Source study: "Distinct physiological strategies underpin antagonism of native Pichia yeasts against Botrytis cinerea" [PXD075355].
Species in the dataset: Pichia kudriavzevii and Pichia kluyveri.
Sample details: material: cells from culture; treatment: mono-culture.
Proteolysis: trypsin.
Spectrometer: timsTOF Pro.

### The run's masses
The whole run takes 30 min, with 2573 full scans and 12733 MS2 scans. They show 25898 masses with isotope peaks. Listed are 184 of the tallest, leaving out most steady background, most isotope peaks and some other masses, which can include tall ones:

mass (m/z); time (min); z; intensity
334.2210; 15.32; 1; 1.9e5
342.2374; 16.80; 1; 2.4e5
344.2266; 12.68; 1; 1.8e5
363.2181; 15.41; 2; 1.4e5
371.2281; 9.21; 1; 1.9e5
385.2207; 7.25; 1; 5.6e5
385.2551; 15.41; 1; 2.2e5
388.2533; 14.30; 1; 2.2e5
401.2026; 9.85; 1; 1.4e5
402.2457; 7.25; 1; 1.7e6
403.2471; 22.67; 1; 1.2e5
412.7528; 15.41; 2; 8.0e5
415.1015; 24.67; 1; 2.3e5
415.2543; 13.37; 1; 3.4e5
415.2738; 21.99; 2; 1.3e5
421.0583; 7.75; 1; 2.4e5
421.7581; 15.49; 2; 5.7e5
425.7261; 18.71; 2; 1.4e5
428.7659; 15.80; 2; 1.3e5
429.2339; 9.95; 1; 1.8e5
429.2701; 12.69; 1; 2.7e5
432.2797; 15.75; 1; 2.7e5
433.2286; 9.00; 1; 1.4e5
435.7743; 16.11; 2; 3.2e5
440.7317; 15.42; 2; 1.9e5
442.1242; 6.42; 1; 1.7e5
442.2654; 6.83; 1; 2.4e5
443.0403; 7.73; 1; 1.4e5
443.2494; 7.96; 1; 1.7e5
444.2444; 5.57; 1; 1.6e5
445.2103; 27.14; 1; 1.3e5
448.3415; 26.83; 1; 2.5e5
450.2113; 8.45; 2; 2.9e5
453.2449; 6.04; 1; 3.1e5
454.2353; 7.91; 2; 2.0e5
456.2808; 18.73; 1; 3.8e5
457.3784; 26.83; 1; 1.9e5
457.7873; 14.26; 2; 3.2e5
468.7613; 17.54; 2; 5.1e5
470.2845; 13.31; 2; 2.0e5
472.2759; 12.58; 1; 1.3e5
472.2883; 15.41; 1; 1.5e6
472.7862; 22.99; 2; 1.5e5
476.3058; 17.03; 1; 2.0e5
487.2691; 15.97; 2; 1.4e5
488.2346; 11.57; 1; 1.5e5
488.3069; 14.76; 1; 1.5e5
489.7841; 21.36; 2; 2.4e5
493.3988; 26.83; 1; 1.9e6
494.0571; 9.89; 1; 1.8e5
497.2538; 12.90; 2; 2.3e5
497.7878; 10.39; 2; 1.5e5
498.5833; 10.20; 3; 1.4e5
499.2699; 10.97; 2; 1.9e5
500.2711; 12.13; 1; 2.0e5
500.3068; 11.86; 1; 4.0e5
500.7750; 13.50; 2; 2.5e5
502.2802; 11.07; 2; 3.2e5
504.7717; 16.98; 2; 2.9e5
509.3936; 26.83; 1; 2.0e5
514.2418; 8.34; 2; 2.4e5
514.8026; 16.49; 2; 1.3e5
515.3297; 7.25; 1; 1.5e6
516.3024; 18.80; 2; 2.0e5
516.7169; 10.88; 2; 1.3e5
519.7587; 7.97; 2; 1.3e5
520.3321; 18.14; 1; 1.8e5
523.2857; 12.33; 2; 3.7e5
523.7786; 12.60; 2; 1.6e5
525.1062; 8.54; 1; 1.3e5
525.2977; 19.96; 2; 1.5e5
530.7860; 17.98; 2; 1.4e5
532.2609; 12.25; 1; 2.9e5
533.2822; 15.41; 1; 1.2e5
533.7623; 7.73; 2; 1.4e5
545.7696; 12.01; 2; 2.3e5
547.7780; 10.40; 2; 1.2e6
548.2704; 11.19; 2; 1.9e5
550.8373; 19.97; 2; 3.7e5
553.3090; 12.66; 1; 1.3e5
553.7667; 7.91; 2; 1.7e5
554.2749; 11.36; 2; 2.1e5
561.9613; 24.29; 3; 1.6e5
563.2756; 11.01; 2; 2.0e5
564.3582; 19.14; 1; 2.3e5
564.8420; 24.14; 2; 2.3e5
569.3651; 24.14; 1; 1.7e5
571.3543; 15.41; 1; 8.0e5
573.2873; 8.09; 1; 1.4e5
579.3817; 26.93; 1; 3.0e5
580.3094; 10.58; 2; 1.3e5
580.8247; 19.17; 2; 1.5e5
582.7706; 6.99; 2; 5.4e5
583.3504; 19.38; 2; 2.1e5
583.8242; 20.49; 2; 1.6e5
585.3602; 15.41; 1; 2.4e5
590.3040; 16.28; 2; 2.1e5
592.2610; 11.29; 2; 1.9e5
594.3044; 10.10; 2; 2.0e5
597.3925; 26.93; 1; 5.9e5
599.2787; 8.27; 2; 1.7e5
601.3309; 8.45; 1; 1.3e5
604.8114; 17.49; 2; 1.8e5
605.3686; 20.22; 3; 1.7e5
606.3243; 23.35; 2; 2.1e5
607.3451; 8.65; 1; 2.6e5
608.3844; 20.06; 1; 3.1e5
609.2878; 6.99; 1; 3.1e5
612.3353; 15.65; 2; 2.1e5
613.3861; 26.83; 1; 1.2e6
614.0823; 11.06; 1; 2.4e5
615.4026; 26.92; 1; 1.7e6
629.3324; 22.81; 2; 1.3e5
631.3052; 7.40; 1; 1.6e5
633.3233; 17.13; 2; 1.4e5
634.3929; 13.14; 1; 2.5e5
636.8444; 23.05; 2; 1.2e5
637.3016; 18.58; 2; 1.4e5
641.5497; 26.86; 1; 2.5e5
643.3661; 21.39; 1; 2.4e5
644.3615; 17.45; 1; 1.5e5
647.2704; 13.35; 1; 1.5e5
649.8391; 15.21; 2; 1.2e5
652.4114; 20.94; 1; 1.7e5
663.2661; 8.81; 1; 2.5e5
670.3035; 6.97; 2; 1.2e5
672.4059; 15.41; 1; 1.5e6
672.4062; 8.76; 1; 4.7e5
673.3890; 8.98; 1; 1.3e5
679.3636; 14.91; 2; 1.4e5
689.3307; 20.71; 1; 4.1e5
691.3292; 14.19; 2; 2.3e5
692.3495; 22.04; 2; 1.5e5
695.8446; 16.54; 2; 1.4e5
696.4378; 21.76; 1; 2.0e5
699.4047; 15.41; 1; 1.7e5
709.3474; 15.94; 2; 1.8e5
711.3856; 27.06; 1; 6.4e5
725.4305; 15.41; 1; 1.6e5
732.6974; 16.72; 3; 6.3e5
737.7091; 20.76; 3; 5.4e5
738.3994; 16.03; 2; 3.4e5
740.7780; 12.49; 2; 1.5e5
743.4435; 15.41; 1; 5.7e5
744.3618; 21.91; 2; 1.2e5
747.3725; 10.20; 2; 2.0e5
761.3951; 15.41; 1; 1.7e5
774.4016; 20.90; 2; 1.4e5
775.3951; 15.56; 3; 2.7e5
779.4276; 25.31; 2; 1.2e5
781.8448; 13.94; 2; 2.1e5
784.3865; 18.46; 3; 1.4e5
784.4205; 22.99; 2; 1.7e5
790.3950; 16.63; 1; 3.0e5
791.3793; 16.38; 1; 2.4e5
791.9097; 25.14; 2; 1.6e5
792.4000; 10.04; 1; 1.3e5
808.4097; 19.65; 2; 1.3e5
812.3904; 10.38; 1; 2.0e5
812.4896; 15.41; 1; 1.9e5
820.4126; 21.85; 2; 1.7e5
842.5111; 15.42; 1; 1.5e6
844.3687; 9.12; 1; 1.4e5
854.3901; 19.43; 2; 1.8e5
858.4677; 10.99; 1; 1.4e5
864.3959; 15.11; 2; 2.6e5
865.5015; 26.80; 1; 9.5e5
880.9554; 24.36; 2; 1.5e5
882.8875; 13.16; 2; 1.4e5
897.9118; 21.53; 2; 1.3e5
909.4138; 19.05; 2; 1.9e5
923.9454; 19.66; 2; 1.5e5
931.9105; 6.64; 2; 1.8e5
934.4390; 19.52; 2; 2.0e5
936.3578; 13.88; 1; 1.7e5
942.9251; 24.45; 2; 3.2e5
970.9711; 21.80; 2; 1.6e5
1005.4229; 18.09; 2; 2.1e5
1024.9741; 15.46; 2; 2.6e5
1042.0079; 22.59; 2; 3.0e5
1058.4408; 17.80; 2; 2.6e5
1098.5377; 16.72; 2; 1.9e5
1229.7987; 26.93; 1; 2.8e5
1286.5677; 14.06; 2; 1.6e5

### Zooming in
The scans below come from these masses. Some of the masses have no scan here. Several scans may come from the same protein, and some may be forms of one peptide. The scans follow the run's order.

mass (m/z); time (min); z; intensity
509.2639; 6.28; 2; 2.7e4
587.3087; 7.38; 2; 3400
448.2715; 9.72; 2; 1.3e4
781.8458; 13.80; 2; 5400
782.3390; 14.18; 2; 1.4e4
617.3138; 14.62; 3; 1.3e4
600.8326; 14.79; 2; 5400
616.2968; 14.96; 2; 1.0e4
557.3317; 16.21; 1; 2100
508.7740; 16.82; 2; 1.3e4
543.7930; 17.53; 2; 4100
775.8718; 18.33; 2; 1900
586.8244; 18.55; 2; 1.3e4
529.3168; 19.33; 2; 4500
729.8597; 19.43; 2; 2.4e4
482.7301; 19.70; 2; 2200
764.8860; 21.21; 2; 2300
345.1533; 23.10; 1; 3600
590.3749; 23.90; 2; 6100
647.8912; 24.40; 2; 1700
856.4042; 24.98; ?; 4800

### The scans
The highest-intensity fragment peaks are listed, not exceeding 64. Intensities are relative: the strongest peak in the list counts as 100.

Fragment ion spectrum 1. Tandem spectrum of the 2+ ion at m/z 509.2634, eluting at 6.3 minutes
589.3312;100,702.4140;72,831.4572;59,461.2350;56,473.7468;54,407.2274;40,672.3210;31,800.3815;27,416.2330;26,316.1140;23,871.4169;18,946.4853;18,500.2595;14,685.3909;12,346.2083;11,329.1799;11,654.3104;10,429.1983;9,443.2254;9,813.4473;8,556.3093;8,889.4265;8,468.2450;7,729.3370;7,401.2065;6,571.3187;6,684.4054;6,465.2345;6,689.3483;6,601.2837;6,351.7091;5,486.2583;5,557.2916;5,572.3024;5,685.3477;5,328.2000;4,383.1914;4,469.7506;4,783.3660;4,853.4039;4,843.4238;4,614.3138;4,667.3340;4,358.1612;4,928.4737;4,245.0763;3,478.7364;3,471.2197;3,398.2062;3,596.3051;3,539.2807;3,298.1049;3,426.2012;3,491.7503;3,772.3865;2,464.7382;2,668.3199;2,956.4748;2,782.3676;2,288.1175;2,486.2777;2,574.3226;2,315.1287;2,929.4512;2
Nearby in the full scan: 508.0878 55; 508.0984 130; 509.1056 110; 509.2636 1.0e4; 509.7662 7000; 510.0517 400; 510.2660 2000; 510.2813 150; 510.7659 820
Peaks accounted for:
589.3312	y5
702.4140	y6
831.4572	y7
461.2350	y4
473.7468	y8^2
407.2274	y7-H2O^2
672.3210	b6
800.3815	b7
416.2330	y7^2
316.1140	b3
871.4169	b8
946.4853	y8
500.2595	parent-H2O^2
685.3909	y6-NH3
346.2083	y3
329.1799	y3-NH3
654.3104	b6-H2O
429.1983	b4
443.2254	y4-H2O
813.4473	y7-H2O
401.2065	a4
571.3187	y5-H2O
684.4054	y6-H2O
465.2345	y8-NH3^2
351.7091	y6^2
486.2583	int. DELK
557.2916	b5
572.3024	y5-NH3
328.2000	y3-H2O
853.4039	b8-H2O
843.4238	a8
358.1612	int. DEL
928.4737	y8-H2O
245.0763	int. DE
539.2807	b5-H2O
298.1049	b3-H2O
772.3865	a7
464.7382	y8-H2O^2
782.3676	b7-H2O
288.1175	a3
315.1287	int. DQA
929.4512	y8-NH3
What it could be:
1. ADELKDQAK: almost certain, 99%

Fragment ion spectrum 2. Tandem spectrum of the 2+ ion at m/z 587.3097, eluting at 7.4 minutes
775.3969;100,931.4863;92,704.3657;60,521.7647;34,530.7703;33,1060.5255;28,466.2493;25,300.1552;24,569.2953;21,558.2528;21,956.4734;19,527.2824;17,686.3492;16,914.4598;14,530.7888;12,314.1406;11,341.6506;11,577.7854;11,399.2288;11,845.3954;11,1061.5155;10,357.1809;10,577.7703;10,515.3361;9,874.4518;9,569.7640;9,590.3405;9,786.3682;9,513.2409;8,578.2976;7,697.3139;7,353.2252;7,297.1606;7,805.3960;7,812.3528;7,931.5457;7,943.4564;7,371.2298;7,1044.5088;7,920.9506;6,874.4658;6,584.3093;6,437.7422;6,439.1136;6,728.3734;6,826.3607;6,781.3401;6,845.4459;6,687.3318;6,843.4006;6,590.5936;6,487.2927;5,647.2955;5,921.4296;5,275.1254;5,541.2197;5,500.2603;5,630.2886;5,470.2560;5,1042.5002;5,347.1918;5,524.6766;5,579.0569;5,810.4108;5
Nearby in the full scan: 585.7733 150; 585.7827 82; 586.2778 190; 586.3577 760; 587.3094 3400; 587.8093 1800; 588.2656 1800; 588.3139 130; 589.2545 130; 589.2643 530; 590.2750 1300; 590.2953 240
Peaks accounted for:
775.3969	y7
931.4863	y9
704.3657	y6
521.7647	y10-H2O^2
530.7703	y10^2
1060.5255	y10
466.2493	y9^2
300.1552	b3
956.4734	b9
686.3492	y6-H2O
914.4598	y9-NH3
399.2288	b4
357.1809	int. EGVA
578.2976	parent-H2O^2
371.2298	a4
874.4658	y8
584.3093	b6
437.7422	y8^2
687.3318	y6-NH3
470.2560	b5
1042.5002	y10-H2O
347.1918	y3
810.4108	b8-NH3
What it could be:
1. IEGVANKDEAK: almost certain, 99%

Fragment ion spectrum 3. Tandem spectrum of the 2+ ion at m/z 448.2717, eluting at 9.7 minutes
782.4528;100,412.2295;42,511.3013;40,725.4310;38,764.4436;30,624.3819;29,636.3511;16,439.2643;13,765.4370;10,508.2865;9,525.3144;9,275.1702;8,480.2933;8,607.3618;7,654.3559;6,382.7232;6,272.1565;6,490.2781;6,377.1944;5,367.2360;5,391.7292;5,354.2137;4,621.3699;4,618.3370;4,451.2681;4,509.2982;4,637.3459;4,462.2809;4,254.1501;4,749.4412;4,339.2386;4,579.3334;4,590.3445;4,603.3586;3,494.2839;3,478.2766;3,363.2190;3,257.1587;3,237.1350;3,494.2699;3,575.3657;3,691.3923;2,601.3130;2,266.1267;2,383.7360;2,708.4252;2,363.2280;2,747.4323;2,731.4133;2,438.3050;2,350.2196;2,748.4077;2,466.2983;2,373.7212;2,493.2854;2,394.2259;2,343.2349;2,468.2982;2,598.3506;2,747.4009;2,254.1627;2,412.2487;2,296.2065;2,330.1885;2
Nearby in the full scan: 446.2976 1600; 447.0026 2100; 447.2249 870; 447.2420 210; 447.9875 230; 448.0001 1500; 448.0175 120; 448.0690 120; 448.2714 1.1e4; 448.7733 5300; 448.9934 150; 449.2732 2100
Peaks accounted for:
782.4528	y7
412.2295	y3
511.3013	y4
725.4310	y6
764.4436	y7-H2O
624.3819	y5
439.2643	parent-H2O^2
275.1702	y2
607.3618	y5-NH3
382.7232	y7-H2O^2
272.1565	b3
367.2360	b4-H2O
391.7292	y7^2
354.2137	y6-H2O^2
621.3699	b6
451.2681	int. TLVH
254.1501	b3-H2O
603.3586	b6-H2O
478.2766	int. LVHQ
363.2190	y6^2
257.1587	y2-H2O
237.1350	int. VH
494.2699	y4-NH3
266.1267	int. HQ
731.4133	b7-H2O
350.2196	int. LVH
466.2983	b5-H2O
493.2854	y4-H2O
What it could be:
1. LGTLVHQK: almost certain, 99%

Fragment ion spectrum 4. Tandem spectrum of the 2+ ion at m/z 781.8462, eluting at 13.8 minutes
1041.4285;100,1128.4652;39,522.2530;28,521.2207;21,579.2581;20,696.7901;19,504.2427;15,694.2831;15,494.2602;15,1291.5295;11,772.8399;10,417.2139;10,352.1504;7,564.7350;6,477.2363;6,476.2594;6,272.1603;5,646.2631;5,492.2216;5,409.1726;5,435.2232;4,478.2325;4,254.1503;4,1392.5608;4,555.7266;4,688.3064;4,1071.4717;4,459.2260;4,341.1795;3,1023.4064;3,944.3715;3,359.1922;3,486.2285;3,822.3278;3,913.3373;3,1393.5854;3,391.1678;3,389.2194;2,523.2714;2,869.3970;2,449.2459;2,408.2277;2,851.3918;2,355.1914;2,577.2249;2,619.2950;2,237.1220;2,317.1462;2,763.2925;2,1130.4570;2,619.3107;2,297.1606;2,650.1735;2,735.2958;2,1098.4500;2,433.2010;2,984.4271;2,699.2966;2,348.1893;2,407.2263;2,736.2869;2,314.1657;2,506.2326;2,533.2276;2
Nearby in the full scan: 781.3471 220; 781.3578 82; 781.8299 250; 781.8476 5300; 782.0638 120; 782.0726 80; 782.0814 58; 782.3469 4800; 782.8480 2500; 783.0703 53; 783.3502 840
Peaks accounted for:
1041.4285	y9
1128.4652	y10
522.2530	b5
521.2207	y9^2
696.7901	y12^2
504.2427	b5-H2O
494.2602	a5
1291.5295	y11
772.8399	parent-H2O^2
417.2139	b4-H2O
352.1504	int. TYS
564.7350	y10^2
272.1603	b3
646.2631	y11^2
435.2232	b4
254.1503	b3-H2O
1392.5608	y12
555.7266	y10-H2O^2
1023.4064	y9-H2O
944.3715	y8
391.1678	y7^2
577.2249	int. PYNSD
763.2925	y7-H2O
619.3107	b6
407.2263	a4
What it could be:
1. GLTYSPYNSDGTC[Carbamidomethyl]K: about even, 40%
2. GITYSPYNSDGTC[Carbamidomethyl]K: about even, 40%
3. GLTYSPYSNDGTC[Carbamidomethyl]K: less likely, 10%

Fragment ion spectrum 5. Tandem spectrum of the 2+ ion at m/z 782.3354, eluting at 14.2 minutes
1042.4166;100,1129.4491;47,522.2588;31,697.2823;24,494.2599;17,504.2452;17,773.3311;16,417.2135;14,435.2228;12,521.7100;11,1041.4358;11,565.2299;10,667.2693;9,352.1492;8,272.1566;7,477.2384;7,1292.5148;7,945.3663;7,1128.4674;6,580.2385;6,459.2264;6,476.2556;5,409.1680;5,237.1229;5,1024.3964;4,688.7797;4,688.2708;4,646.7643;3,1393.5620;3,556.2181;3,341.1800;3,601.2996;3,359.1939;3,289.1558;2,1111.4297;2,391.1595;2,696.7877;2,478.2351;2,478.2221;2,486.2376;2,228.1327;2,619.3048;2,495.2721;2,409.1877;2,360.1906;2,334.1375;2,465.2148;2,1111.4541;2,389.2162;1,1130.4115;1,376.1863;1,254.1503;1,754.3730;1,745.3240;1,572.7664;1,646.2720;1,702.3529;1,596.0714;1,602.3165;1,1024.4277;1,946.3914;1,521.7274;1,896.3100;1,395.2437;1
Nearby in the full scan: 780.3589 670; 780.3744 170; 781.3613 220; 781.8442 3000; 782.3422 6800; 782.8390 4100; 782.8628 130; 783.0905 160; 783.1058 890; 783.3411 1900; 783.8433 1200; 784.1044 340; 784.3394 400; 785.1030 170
Peaks accounted for:
1042.4166	y9
1129.4491	y10
522.2588	b5
697.2823	y12^2
494.2599	a5
504.2452	b5-H2O
773.3311	parent-H2O^2
417.2135	b4-H2O
435.2228	b4
521.7100	y9^2
565.2299	y10^2
667.2693	y6
352.1492	int. TYS
272.1566	b3
1292.5148	y11
945.3663	y8
580.2385	y5
1024.3964	y9-H2O
688.7797	y12-NH3^2
688.2708	y12-H2O^2
646.7643	y11^2
1393.5620	y12
556.2181	y10-H2O^2
601.2996	b6-H2O
1111.4297	y10-H2O
391.1595	y3-NH3
619.3048	b6
334.1375	int. TYS-H2O
465.2148	y4
254.1503	b3-H2O
745.3240	y13-NH3^2
What it could be:
1. GLTYSPYN[Deamidated]SDGTC[Carbamidomethyl]K: about even, 50%
2. GITYSPYN[Deamidated]SDGTC[Carbamidomethyl]K: about even, 50%
The I/L forms fit the peaks equally well.

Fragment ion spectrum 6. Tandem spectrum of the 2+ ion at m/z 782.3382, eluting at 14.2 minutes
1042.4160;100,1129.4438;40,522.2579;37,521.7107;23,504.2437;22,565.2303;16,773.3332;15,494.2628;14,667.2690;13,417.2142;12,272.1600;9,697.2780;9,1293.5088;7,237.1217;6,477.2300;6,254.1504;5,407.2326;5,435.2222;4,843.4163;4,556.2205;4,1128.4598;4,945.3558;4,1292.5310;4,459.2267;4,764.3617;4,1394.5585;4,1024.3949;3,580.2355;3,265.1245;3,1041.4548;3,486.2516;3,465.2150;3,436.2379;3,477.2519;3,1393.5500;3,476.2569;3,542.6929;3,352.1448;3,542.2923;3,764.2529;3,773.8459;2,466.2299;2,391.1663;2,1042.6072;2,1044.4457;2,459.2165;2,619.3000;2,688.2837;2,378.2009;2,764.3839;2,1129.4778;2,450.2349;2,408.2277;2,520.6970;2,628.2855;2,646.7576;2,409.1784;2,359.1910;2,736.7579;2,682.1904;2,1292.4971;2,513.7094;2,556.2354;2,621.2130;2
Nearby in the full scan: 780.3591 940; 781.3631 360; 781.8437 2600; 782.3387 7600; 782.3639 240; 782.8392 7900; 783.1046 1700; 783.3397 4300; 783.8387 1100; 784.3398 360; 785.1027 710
Peaks accounted for:
1042.4160	y9
1129.4438	y10
522.2579	b5
521.7107	y9^2
504.2437	b5-H2O
565.2303	y10^2
773.3332	parent-H2O^2
494.2628	a5
667.2690	y6
417.2142	b4-H2O
272.1600	b3
697.2780	y12^2
254.1504	b3-H2O
435.2222	b4
556.2205	y10-H2O^2
945.3558	y8
764.3617	b7-H2O
1394.5585	y12 iso1
1024.3949	y9-H2O
580.2355	y5
465.2150	y4
1393.5500	y12
391.1663	y3-NH3
619.3000	b6
688.2837	y12-H2O^2
378.2009	int. LTY
646.7576	y11^2
1292.4971	y11
What it could be:
1. GLTYSPYN[Deamidated]SDGTC[Carbamidomethyl]K: about even, 50%
2. GITYSPYN[Deamidated]SDGTC[Carbamidomethyl]K: about even, 50%
The I/L forms fit the peaks equally well.

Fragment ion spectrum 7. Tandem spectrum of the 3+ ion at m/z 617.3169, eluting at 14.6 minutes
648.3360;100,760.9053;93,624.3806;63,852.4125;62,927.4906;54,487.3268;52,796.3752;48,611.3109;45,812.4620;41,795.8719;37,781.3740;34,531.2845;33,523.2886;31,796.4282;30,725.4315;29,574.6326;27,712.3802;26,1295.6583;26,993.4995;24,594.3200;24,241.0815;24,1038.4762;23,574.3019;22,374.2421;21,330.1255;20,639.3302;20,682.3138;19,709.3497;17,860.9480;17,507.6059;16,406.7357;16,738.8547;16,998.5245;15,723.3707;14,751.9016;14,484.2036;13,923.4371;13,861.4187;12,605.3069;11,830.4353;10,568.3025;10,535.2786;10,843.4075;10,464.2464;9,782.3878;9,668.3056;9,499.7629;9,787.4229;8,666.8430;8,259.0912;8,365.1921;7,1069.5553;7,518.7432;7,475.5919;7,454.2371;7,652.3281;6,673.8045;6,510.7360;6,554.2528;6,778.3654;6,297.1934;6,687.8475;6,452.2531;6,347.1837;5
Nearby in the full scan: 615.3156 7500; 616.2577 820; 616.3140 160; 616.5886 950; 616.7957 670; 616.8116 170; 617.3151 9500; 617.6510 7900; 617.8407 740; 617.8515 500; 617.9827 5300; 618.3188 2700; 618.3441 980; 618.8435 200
Peaks accounted for:
648.3360	y12^2
760.9053	y14^2
624.3806	y5
852.4125	b8
927.4906	y8
487.3268	y4
796.3752	b15^2 iso1
611.3109	parent-H2O^3
812.4620	y7
795.8719	b15^2
781.3740	b7
531.2845	y15^3
523.2886	int. PKPEA
796.4282	y15^2
725.4315	y6
574.6326	y16^3 iso1
712.3802	y13^2
1295.6583	y12
594.3200	int. PKPEAA
241.0815	b2-H2O
1038.4762	b10
574.3019	y16^3
374.2421	y3
330.1255	b3
639.3302	y12-H2O^2
682.3138	b13^2
860.9480	y16^2
507.6059	y14^3
406.7357	y7^2
738.8547	b14^2
998.5245	y9
751.9016	y14-H2O^2
484.2036	int. PEAAD
923.4371	b9
535.2786	y10^2
843.4075	b16-H2O^2
464.2464	y8^2
499.7629	y9^2
787.4229	y15-H2O^2
259.0912	b2
365.1921	int. HIN
1069.5553	y10
652.3281	b6
673.8045	b13-NH3^2
510.7360	b10-H2O^2
554.2528	b11-H2O^2
297.1934	int. APK
452.2531	int. PKPE
What it could be:
1. [Acetyl]-SEAPKPEAADSTHINLK: almost certain, 99%

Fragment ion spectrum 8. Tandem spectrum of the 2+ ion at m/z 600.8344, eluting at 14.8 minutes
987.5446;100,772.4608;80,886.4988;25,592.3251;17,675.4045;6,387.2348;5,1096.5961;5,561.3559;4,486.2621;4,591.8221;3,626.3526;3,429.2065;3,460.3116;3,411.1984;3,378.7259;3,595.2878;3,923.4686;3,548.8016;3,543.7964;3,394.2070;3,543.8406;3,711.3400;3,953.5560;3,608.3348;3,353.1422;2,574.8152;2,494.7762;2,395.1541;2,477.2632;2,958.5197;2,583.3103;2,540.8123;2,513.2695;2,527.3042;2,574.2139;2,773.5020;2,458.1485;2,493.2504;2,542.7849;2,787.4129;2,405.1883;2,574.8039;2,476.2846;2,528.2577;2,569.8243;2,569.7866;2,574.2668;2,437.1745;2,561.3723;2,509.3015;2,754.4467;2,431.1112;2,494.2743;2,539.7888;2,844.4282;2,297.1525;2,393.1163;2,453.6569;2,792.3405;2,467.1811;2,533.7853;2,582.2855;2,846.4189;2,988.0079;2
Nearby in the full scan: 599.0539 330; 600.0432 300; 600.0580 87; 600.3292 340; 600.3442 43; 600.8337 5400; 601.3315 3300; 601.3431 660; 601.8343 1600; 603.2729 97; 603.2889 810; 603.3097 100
Peaks accounted for:
987.5446	y9
772.4608	y7
886.4988	y8
592.3251	parent-NH3^2
675.4045	y6
561.3559	y5
591.8221	parent-H2O^2
626.3526	int. PNTSLI
429.2065	b4
460.3116	y4
411.1984	b4-H2O
923.4686	b9-H2O
754.4467	y7-H2O
494.2743	y9^2
297.1525	b3-H2O
What it could be:
1. NVTNPNTSLIK: almost certain, 99%

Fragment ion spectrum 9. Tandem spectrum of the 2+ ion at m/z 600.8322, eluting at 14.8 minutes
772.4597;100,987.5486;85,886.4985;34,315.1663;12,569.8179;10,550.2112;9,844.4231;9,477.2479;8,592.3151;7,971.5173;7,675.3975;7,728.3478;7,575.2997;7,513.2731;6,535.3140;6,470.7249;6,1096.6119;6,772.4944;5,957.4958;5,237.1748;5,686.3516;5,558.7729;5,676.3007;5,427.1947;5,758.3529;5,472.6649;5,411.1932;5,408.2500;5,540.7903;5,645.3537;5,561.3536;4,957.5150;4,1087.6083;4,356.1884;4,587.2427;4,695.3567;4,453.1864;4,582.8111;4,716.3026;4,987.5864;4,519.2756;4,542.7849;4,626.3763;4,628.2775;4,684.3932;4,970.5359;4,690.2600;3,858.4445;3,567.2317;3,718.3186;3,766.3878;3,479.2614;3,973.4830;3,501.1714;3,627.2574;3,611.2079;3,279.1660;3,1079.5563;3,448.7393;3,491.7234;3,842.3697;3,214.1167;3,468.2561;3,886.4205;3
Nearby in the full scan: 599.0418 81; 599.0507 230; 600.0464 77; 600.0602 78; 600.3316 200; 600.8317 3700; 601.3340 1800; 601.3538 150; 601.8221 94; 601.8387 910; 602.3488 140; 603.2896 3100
Same precursor as scan 8 and at about the same time. Recurring here: that scan's y5, y6, y7, y8 and y9.
Peaks accounted for:
772.4597	y7
987.5486	y9
886.4985	y8
315.1663	b3
592.3151	parent-NH3^2
675.3975	y6
427.1947	int. TNPN
411.1932	b4-H2O
561.3536	y5
970.5359	y9-NH3
214.1167	b2
What it could be:
1. NVTNPNTSLIK: almost certain, 99%

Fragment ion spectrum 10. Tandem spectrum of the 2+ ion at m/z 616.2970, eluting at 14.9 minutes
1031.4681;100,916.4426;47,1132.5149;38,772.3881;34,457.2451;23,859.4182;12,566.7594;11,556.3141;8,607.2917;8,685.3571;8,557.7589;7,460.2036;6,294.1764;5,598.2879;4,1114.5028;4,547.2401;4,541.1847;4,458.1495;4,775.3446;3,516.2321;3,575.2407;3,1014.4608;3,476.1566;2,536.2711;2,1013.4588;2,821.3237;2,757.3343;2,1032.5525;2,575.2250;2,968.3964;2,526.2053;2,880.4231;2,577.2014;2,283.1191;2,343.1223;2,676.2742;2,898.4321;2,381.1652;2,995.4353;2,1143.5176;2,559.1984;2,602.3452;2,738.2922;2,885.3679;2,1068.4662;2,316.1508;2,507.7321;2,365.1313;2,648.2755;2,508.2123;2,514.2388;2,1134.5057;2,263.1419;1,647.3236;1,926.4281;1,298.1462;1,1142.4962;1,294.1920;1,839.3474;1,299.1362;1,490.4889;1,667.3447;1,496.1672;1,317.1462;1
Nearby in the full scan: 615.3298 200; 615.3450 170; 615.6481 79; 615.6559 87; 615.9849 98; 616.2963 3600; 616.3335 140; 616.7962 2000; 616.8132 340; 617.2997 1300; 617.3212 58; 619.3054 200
Peaks accounted for:
1031.4681	y9
916.4426	y8
1132.5149	y10
772.3881	y6
457.2451	y3
859.4182	y7
566.7594	y10^2
556.3141	y4
607.2917	parent-H2O^2
685.3571	y5
557.7589	y10-H2O^2
460.2036	b5
294.1764	y2
1114.5028	y10-H2O
547.2401	b6
775.3446	b8
516.2321	y9^2
1014.4608	y9-H2O iso1
1013.4588	y9-H2O
757.3343	b8-H2O
676.2742	b7
898.4321	y8-H2O
316.1508	b3
667.3447	y5-H2O
What it could be:
1. VTDGSSEVYFK: almost certain, 99%

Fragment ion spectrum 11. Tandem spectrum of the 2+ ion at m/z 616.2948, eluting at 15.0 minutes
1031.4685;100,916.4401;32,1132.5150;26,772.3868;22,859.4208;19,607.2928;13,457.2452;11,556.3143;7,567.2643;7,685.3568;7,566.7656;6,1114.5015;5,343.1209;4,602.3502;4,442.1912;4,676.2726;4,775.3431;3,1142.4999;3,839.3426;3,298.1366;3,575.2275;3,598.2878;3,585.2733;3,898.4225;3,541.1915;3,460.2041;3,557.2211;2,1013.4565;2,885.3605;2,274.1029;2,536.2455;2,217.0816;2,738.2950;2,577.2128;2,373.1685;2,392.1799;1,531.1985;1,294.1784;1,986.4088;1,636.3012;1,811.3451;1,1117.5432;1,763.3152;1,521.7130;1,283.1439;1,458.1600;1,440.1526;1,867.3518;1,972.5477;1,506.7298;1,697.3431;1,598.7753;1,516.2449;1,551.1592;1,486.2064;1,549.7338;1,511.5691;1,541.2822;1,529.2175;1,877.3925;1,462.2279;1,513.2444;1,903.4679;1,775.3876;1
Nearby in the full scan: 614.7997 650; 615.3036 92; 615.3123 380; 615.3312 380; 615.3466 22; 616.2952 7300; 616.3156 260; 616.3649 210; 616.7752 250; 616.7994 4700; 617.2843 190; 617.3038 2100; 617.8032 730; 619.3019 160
Same precursor as scan 10 and at about the same time. Shared peaks include scan 10's y4, y5, y6, y7, y8, y9, y10 and y10^2.
Peaks accounted for:
1031.4685	y9
916.4401	y8
1132.5150	y10
772.3868	y6
859.4208	y7
607.2928	parent-H2O^2
457.2452	y3
556.3143	y4
567.2643	y10^2 iso1
685.3568	y5
566.7656	y10^2
1114.5015	y10-H2O
442.1912	b5-H2O
676.2726	b7
775.3431	b8
298.1366	b3-H2O
898.4225	y8-H2O
460.2041	b5
1013.4565	y9-H2O
274.1029	int. TDG
217.0816	int. TD
373.1685	b4
392.1799	int. EVY
294.1784	y2
What it could be:
1. VTDGSSEVYFK: almost certain, 99%

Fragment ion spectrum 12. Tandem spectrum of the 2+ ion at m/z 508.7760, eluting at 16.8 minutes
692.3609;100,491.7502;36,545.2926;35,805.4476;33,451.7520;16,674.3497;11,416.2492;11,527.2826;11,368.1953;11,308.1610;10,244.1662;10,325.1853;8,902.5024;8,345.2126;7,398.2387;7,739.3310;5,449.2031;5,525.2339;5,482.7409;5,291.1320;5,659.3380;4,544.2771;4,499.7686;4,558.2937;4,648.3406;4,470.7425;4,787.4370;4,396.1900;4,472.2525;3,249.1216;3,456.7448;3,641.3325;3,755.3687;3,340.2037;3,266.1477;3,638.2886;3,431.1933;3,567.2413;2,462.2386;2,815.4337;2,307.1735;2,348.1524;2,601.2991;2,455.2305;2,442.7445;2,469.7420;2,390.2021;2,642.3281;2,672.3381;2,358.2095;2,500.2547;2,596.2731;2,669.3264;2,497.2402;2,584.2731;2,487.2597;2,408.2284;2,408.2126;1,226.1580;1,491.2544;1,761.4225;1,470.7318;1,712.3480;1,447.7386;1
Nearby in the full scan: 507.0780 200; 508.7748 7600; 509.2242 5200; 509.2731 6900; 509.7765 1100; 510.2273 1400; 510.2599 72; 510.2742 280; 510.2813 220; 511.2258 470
Peaks accounted for:
692.3609	y6
545.2926	y5
805.4476	y7
451.7520	y8^2
674.3497	y6-H2O
416.2492	y4
527.2826	y5-H2O
308.1610	b3-NH3
244.1662	y2
325.1853	b3
902.5024	y8
345.2126	y3
398.2387	y4-H2O
449.2031	int. FEAT
659.3380	int. PLFEAT
499.7686	parent-H2O^2
558.2937	int. PLFEA
787.4370	y7-H2O
472.2525	b4
755.3687	b7-H2O
307.1735	b3-H2O
348.1524	int. FEA
601.2991	b5
455.2305	b4-NH3
442.7445	y8-H2O^2
390.2021	int. LFE
672.3381	b6
358.2095	int. PLF
500.2547	parent-NH3^2
584.2731	b5-NH3
What it could be:
1. NPLFEATPK: almost certain, 99%

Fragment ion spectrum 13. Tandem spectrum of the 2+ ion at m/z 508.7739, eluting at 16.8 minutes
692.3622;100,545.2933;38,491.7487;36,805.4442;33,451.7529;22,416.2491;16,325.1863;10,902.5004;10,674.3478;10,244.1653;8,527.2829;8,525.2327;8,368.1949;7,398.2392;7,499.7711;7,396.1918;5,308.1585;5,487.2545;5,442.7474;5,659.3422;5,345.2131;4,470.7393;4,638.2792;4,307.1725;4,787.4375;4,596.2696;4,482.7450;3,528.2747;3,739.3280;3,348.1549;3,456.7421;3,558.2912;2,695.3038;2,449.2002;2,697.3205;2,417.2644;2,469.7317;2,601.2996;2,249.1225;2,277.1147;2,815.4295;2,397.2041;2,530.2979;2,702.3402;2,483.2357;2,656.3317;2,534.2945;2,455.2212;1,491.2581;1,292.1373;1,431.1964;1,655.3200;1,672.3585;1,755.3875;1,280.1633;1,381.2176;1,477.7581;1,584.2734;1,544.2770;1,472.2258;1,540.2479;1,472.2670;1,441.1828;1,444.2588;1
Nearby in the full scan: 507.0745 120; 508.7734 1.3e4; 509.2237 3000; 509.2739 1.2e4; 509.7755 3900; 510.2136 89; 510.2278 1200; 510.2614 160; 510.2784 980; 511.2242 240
The same precursor as scan 12 and at about the same time. Recurring here: scan 12's y2, y3, y4, y5, y6, y7, y8 and y8^2.
Peaks accounted for:
692.3622	y6
545.2933	y5
805.4442	y7
451.7529	y8^2
416.2491	y4
325.1863	b3
902.5004	y8
674.3478	y6-H2O
244.1653	y2
527.2829	y5-H2O
398.2392	y4-H2O
499.7711	parent-H2O^2
308.1585	b3-NH3
487.2545	int. PLFE
442.7474	y8-H2O^2
659.3422	int. PLFEAT
345.2131	y3
307.1725	b3-H2O
787.4375	y7-H2O
348.1549	int. FEA
558.2912	int. PLFEA
449.2002	int. FEAT
601.2996	b5
584.2734	b5-NH3
What it could be:
1. NPLFEATPK: almost certain, 99%

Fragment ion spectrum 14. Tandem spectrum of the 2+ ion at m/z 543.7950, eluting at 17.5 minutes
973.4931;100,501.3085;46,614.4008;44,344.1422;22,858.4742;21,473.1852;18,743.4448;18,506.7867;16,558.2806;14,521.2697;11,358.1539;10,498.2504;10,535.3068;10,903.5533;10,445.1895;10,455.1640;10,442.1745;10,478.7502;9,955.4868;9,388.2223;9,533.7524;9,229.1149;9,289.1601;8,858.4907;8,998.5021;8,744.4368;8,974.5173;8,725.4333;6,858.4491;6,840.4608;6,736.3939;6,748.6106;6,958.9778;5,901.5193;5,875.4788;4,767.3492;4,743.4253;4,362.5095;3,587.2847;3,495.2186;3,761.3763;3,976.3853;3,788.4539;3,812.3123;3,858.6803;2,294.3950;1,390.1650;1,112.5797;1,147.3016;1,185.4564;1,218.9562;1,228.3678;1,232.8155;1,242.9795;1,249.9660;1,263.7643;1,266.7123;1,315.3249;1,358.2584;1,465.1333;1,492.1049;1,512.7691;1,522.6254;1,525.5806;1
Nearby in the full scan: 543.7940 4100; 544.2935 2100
Peaks accounted for:
973.4931	y8
501.3085	y4
614.4008	y5
344.1422	b3
858.4742	y7
473.1852	b4
743.4448	y6
445.1895	a4
955.4868	y8-H2O
388.2223	y3
229.1149	b2
289.1601	y2
725.4333	y6-H2O
840.4608	y7-H2O
What it could be:
1. IDDELLVNR: almost certain, 99%

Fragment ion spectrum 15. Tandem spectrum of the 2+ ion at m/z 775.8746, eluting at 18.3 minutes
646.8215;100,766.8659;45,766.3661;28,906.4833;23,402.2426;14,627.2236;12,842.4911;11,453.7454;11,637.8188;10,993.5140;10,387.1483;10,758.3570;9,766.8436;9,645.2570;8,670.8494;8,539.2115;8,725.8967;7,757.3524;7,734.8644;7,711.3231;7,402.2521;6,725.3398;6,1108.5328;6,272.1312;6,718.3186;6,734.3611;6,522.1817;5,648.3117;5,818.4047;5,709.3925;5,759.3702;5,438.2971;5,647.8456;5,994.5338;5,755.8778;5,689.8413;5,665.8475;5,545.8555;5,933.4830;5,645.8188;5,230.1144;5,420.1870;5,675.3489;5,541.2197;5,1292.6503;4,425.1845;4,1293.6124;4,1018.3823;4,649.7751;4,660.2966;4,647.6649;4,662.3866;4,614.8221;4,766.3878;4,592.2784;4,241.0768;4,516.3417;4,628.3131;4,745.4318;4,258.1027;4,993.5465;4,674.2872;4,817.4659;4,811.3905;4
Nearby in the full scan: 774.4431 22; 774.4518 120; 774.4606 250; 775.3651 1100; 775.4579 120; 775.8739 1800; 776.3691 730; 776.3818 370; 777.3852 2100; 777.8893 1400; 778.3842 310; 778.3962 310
Peaks accounted for: none
What it could be: no peptide assigned

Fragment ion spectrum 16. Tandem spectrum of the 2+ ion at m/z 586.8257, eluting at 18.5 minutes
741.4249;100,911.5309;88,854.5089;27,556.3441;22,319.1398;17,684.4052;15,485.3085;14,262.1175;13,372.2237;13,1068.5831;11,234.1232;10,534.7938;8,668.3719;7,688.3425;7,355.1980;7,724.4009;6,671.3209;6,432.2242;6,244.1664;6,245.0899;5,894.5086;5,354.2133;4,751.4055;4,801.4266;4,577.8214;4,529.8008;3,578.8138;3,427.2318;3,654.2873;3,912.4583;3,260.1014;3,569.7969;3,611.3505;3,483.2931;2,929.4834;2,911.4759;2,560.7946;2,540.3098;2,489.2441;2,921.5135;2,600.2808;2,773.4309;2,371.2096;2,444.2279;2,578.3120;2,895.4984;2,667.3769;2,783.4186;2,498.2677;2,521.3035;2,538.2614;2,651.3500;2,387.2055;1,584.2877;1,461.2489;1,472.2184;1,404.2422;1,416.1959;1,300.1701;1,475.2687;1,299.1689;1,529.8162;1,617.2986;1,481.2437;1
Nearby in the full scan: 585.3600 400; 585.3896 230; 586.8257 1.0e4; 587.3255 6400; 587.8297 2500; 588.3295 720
Peaks accounted for:
741.4249	y7
911.5309	y9
854.5089	y8
556.3441	y5
319.1398	b3
684.4052	y6
485.3085	y4
262.1175	b2
372.2237	y3
234.1232	a2
688.3425	b7
355.1980	y3-NH3
724.4009	y7-NH3
671.3209	b7-NH3
432.2242	b4
244.1664	y2
245.0899	b2-NH3
894.5086	y9-NH3
354.2133	y3-H2O
801.4266	b8
577.8214	parent-H2O^2
529.8008	y10^2
912.4583	b9-NH3
929.4834	b9
911.4759	b9-H2O
489.2441	b5
600.2808	b6-NH3
773.4309	a8
578.3120	parent-NH3^2
667.3769	y6-NH3
783.4186	b8-H2O
461.2489	a5
472.2184	b5-NH3
299.1689	int. LGQ
617.2986	b6
What it could be:
1. NFGLGQAIQPK: almost certain, 99%

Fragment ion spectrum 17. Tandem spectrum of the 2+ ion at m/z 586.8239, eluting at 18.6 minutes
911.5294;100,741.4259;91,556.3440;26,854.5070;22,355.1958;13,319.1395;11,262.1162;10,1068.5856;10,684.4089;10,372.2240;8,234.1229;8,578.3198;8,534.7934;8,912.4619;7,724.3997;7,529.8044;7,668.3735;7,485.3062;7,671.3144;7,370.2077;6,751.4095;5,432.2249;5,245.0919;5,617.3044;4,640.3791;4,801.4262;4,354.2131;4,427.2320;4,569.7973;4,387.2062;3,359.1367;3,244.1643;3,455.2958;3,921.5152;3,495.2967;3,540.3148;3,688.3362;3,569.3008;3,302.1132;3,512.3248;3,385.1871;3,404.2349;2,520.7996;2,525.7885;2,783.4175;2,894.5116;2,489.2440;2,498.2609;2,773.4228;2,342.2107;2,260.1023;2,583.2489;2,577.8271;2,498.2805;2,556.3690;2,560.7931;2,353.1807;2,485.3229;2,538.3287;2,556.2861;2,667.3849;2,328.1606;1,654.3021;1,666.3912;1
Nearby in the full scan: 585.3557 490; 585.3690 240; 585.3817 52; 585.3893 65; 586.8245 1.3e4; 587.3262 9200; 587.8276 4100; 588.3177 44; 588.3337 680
Same precursor as scan 16 and at about the same time. Shared peaks include that scan's y3, y4, y5, y6, y7, y8, y9 and y10^2.
Peaks accounted for:
911.5294	y9
741.4259	y7
556.3440	y5
854.5070	y8
355.1958	y3-NH3
319.1395	b3
262.1162	b2
684.4089	y6
372.2240	y3
234.1229	a2
578.3198	parent-NH3^2
912.4619	b9-NH3
724.3997	y7-NH3
529.8044	y10^2
485.3062	y4
671.3144	b7-NH3
370.2077	int. LGQA
432.2249	b4
245.0919	b2-NH3
617.3044	b6
801.4262	b8
354.2131	y3-H2O
244.1643	y2
688.3362	b7
302.1132	b3-NH3
783.4175	b8-H2O
894.5116	y9-NH3
489.2440	b5
577.8271	parent-H2O^2
667.3849	y6-NH3
What it could be:
1. NFGLGQAIQPK: almost certain, 99%

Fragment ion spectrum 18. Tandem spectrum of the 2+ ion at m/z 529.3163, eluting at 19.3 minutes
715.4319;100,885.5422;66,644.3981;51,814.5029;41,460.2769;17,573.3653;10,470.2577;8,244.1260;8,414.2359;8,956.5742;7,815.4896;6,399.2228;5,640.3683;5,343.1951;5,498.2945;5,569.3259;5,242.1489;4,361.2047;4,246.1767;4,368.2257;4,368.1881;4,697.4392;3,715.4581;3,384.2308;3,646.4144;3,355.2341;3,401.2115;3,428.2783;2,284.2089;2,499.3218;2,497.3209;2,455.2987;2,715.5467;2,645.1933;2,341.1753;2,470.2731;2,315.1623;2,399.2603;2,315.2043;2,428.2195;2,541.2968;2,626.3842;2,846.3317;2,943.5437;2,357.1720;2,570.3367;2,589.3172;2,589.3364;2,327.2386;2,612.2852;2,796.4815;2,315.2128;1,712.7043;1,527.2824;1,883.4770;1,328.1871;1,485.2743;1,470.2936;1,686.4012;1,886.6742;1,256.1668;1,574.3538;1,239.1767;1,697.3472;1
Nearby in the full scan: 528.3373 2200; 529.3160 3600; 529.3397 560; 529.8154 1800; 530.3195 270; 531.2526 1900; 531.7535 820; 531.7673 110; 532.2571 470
Peaks accounted for:
715.4319	y7
885.5422	y9
644.3981	y6
814.5029	y8
460.2769	y4
573.3653	y5
244.1260	b3
414.2359	b5
956.5742	y10
399.2228	int. ALVD
343.1951	b4
242.1489	int. AAV
361.2047	y3
246.1767	y2
355.2341	int. VAAL
470.2731	y10-NH3^2
315.2043	a4
626.3842	y6-H2O
796.4815	y8-H2O
328.1871	int. LVD
485.2743	b6
256.1668	int. AAL
What it could be:
1. TAAVAALVDVK: almost certain, 99%

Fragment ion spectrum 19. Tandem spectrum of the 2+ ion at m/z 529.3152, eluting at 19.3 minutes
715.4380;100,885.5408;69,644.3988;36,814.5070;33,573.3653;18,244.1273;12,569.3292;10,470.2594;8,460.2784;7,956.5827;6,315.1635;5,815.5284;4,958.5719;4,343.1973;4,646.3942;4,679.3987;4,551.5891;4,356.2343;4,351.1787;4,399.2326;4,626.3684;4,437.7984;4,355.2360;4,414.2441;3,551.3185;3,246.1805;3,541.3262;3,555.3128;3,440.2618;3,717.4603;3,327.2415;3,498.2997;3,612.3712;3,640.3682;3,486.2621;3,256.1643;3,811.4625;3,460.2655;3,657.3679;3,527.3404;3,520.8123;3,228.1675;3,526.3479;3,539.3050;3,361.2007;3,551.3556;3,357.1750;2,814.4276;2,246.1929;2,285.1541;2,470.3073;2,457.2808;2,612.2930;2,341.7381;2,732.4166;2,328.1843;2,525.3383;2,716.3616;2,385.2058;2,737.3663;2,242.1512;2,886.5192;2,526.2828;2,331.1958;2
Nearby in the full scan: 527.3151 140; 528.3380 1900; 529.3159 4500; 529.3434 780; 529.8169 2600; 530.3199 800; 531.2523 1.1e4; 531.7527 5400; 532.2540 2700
Same precursor as scan 18 and at about the same time. The peaks in common include that scan's y2, y4, y5, y6, y7, y8, y9 and y10.
Peaks accounted for:
715.4380	y7
885.5408	y9
644.3988	y6
814.5070	y8
573.3653	y5
244.1273	b3
460.2784	y4
956.5827	y10
343.1973	b4
355.2360	int. VAAL
246.1805	y2
256.1643	int. AAL
520.8123	parent-NH3^2
242.1512	int. AAV
What it could be:
1. TAAVAALVDVK: almost certain, 99%

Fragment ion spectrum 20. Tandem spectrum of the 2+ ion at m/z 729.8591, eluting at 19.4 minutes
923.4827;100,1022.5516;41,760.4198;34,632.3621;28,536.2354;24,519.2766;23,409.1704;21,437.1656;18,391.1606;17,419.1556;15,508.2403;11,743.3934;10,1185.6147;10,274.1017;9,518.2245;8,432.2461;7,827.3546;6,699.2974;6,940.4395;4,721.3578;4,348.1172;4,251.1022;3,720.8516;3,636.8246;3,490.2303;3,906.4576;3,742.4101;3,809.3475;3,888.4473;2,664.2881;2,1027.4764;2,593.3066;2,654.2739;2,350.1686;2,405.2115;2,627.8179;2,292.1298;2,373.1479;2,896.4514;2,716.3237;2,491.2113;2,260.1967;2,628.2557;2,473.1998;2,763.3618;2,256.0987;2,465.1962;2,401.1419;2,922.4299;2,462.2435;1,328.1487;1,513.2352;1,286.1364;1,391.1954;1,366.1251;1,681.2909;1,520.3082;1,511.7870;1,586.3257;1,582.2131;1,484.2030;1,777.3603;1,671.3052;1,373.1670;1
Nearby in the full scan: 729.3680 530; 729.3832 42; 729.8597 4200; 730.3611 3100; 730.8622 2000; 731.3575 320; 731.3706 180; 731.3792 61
Peaks accounted for:
923.4827	y8
1022.5516	y9
760.4198	y7
632.3621	y6
536.2354	b5
519.2766	y5
409.1704	a4
437.1656	b4
419.1556	b4-H2O
508.2403	a5
743.3934	y7-NH3
1185.6147	y10
274.1017	b3
518.2245	b5-H2O
432.2461	y4
827.3546	b7
699.2974	b6
940.4395	b8
721.3578	parent-H2O^2 iso1
251.1022	int. SY
720.8516	parent-H2O^2
636.8246	y11^2
906.4576	y8-NH3
742.4101	y7-H2O
809.3475	b7-H2O
1027.4764	b9
593.3066	y10^2
350.1686	int. SYV
405.2115	int. YQL
627.8179	y11-H2O^2
292.1298	int. YQ
260.1967	y2
465.1962	int. DSYV
922.4299	b8-H2O
462.2435	y8^2
513.2352	int. SYVY
391.1954	int. VYQ
681.2909	b6-H2O
671.3052	a6
What it could be:
1. ADSYVYQLSGDIK: almost certain, 99%

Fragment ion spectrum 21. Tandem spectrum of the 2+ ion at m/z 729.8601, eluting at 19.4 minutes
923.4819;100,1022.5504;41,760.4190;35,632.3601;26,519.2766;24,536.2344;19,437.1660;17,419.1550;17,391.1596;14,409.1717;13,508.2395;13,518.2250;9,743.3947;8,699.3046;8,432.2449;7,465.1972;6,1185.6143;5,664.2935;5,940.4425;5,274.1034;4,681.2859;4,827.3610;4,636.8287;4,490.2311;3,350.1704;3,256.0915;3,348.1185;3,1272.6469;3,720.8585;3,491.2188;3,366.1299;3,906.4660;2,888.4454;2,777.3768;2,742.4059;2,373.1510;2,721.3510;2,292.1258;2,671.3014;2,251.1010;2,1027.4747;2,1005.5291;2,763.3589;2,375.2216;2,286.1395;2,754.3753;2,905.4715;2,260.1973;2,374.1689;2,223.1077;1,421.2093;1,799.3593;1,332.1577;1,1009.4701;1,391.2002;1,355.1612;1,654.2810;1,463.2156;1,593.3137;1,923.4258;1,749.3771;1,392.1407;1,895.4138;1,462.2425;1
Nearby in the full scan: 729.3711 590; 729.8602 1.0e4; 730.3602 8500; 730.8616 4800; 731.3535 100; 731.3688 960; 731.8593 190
The same precursor as scan 20 and at about the same time. The peaks in common include scan 20's y6, y7, y8, y8^2, y9, y10, y10^2 and y11^2.
Peaks accounted for:
923.4819	y8
1022.5504	y9
760.4190	y7
632.3601	y6
519.2766	y5
536.2344	b5
437.1660	b4
419.1550	b4-H2O
409.1717	a4
508.2395	a5
518.2250	b5-H2O
743.3947	y7-NH3
699.3046	b6
432.2449	y4
465.1972	int. DSYV
1185.6143	y10
940.4425	b8
274.1034	b3
681.2859	b6-H2O
827.3610	b7
636.8287	y11^2
350.1704	int. SYV
256.0915	b3-H2O
348.1185	int. DSY-H2O
1272.6469	y11
720.8585	parent-H2O^2
366.1299	int. DSY
742.4059	y7-H2O
721.3510	parent-NH3^2
671.3014	a6
251.1010	int. SY
1027.4747	b9
1005.5291	y9-NH3
375.2216	y3
286.1395	int. GDI
905.4715	y8-H2O
260.1973	y2
223.1077	int. SY-CO
799.3593	a7
332.1577	int. SYV-H2O
1009.4701	b9-H2O
391.2002	int. VYQ
593.3137	y10^2
462.2425	y8^2
What it could be:
1. ADSYVYQLSGDIK: almost certain, 99%

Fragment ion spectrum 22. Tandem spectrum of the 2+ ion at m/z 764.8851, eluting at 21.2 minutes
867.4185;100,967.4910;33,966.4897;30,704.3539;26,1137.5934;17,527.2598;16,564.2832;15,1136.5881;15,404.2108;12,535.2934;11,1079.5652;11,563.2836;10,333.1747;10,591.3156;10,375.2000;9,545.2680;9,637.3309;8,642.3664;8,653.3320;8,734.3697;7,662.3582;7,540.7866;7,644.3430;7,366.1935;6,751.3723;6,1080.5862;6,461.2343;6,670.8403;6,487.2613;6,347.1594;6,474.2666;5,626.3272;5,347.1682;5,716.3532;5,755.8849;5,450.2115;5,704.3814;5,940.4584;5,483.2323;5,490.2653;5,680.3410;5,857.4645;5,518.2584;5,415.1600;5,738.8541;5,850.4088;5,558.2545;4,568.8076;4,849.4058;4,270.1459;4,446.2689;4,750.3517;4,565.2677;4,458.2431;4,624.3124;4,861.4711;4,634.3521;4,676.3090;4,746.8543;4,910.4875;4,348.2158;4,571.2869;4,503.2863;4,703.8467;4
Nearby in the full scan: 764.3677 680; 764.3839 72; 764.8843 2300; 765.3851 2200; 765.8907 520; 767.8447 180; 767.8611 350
Peaks accounted for:
867.4185	y8
967.4910	y9 iso1
966.4897	y9
704.3539	y7
1137.5934	y11 iso1
1136.5881	y11
404.2108	y4
1079.5652	y10
563.2836	b6
333.1747	y3
375.2000	int. GFGL
545.2680	b6-H2O
662.3582	b7
644.3430	b7-H2O
670.8403	y13^2
755.8849	parent-H2O^2
490.2653	int. LVYN
850.4088	y8-NH3
568.8076	y11^2
849.4058	y8-H2O
634.3521	a7
503.2863	y5
What it could be:
1. STGFGLVYNSVADAK: almost certain, 99%

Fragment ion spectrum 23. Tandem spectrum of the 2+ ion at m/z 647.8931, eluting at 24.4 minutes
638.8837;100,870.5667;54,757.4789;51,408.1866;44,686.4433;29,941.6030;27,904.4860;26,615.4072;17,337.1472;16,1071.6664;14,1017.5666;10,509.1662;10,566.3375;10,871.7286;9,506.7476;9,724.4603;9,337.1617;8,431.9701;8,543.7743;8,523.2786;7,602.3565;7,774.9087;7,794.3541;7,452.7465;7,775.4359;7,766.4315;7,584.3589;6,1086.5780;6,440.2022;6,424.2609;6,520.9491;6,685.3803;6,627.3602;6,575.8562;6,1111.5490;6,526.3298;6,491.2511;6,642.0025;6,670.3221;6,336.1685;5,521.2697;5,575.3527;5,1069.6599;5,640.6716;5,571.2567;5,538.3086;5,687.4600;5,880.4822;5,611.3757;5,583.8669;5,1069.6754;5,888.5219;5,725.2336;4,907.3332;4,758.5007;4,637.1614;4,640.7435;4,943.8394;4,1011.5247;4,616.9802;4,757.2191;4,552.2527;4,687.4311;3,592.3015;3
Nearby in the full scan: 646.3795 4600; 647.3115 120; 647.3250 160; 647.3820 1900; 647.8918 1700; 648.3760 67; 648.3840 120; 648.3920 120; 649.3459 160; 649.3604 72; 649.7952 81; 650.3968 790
Peaks accounted for:
638.8837	parent-H2O^2
870.5667	y8
757.4789	y7
408.1866	b4-NH3
686.4433	y6
941.6030	y9
904.4860	b9-H2O
615.4072	y5
337.1472	b3-NH3
1017.5666	b10-H2O
575.8562	y11-NH3^2 iso1
526.3298	y10-H2O^2
336.1685	b3-H2O
521.2697	b5-NH3
575.3527	y11-NH3^2
1069.6599	y10
583.8669	y11^2
What it could be:
1. QPQALAAIELIK: almost certain, 99%

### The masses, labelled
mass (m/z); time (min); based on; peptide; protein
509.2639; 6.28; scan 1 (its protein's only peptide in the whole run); ADELKDQAK; CsbD-like domain-containing protein (A0AAV5RBC2) (rests on one peptide)
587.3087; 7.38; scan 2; IEGVANKDEAK; Ribosomal 60S subunit protein L33B (A0AAV5RB48)
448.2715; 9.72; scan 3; LGTLVHQK; 60S ribosomal protein L8 (A0AAV5R641)
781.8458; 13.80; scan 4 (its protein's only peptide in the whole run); GLTYSPYNSDGTC[Carbamidomethyl]K (only a guess); Cell surface mannoprotein MP65 (A0A1Z8JTV9), if the peptide is right (rests on one peptide)
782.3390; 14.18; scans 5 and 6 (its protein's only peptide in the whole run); GLTYSPYN[Deamidated]SDGTC[Carbamidomethyl]K (I or L uncertain); Cell surface mannoprotein MP65 (A0A1Z8JTV9) (rests on one peptide)
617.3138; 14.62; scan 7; [Acetyl]-SEAPKPEAADSTHINLK; SUMO family protein (A0AAV5QX58)
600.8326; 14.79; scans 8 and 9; NVTNPNTSLIK; Ribosomal 60S subunit protein L33B (A0AAV5RB48)
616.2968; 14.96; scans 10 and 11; VTDGSSEVYFK; SUMO family protein (A0AAV5QX58)
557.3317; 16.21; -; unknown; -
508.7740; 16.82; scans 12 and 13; NPLFEATPK; 60S ribosomal protein L8 (A0AAV5R641)
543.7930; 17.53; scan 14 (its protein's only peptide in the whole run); IDDELLVNR; ADK1 (rests on one peptide)
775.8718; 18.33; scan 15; unknown; -
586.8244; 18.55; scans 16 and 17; NFGLGQAIQPK; 60S ribosomal protein L8 (A0AAV5R641)
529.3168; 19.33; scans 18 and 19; TAAVAALVDVK; 60S ribosomal protein L8 (A0AAV5R641)
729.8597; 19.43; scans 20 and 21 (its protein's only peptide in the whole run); ADSYVYQLSGDIK; PA14 domain-containing protein (A0AAV5R5C5) (rests on one peptide)
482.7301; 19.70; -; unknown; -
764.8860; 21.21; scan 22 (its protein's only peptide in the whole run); STGFGLVYNSVADAK; 40S ribosomal protein S24 (A0A1Z8JNS6) (rests on one peptide)
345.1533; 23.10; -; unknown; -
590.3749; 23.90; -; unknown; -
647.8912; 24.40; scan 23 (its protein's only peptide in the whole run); QPQALAAIELIK; Zinc finger CHCC-type domain-containing protein (A0AAV5RAY4) (rests on one peptide)
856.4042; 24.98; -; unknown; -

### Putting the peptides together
- Scans 2, 8 and 9: 2 peptides of Ribosomal 60S subunit protein L33B (DAPK24_051730, A0AAV5RB48). These scans cover residues 21-42 of its 107 residues.
- Scans 3, 12, 13, 16, 17, 18 and 19: 4 peptides of 60S ribosomal protein L8 (DAPK24_026510, A0AAV5R641). These scans cover residues 25-44 and 187-205 of its 262 residues.
- Scans 7, 10 and 11: 2 peptides of SUMO family protein (DAPK24_003440, A0AAV5QX58). These scans cover residues 2-29 of its 91 residues.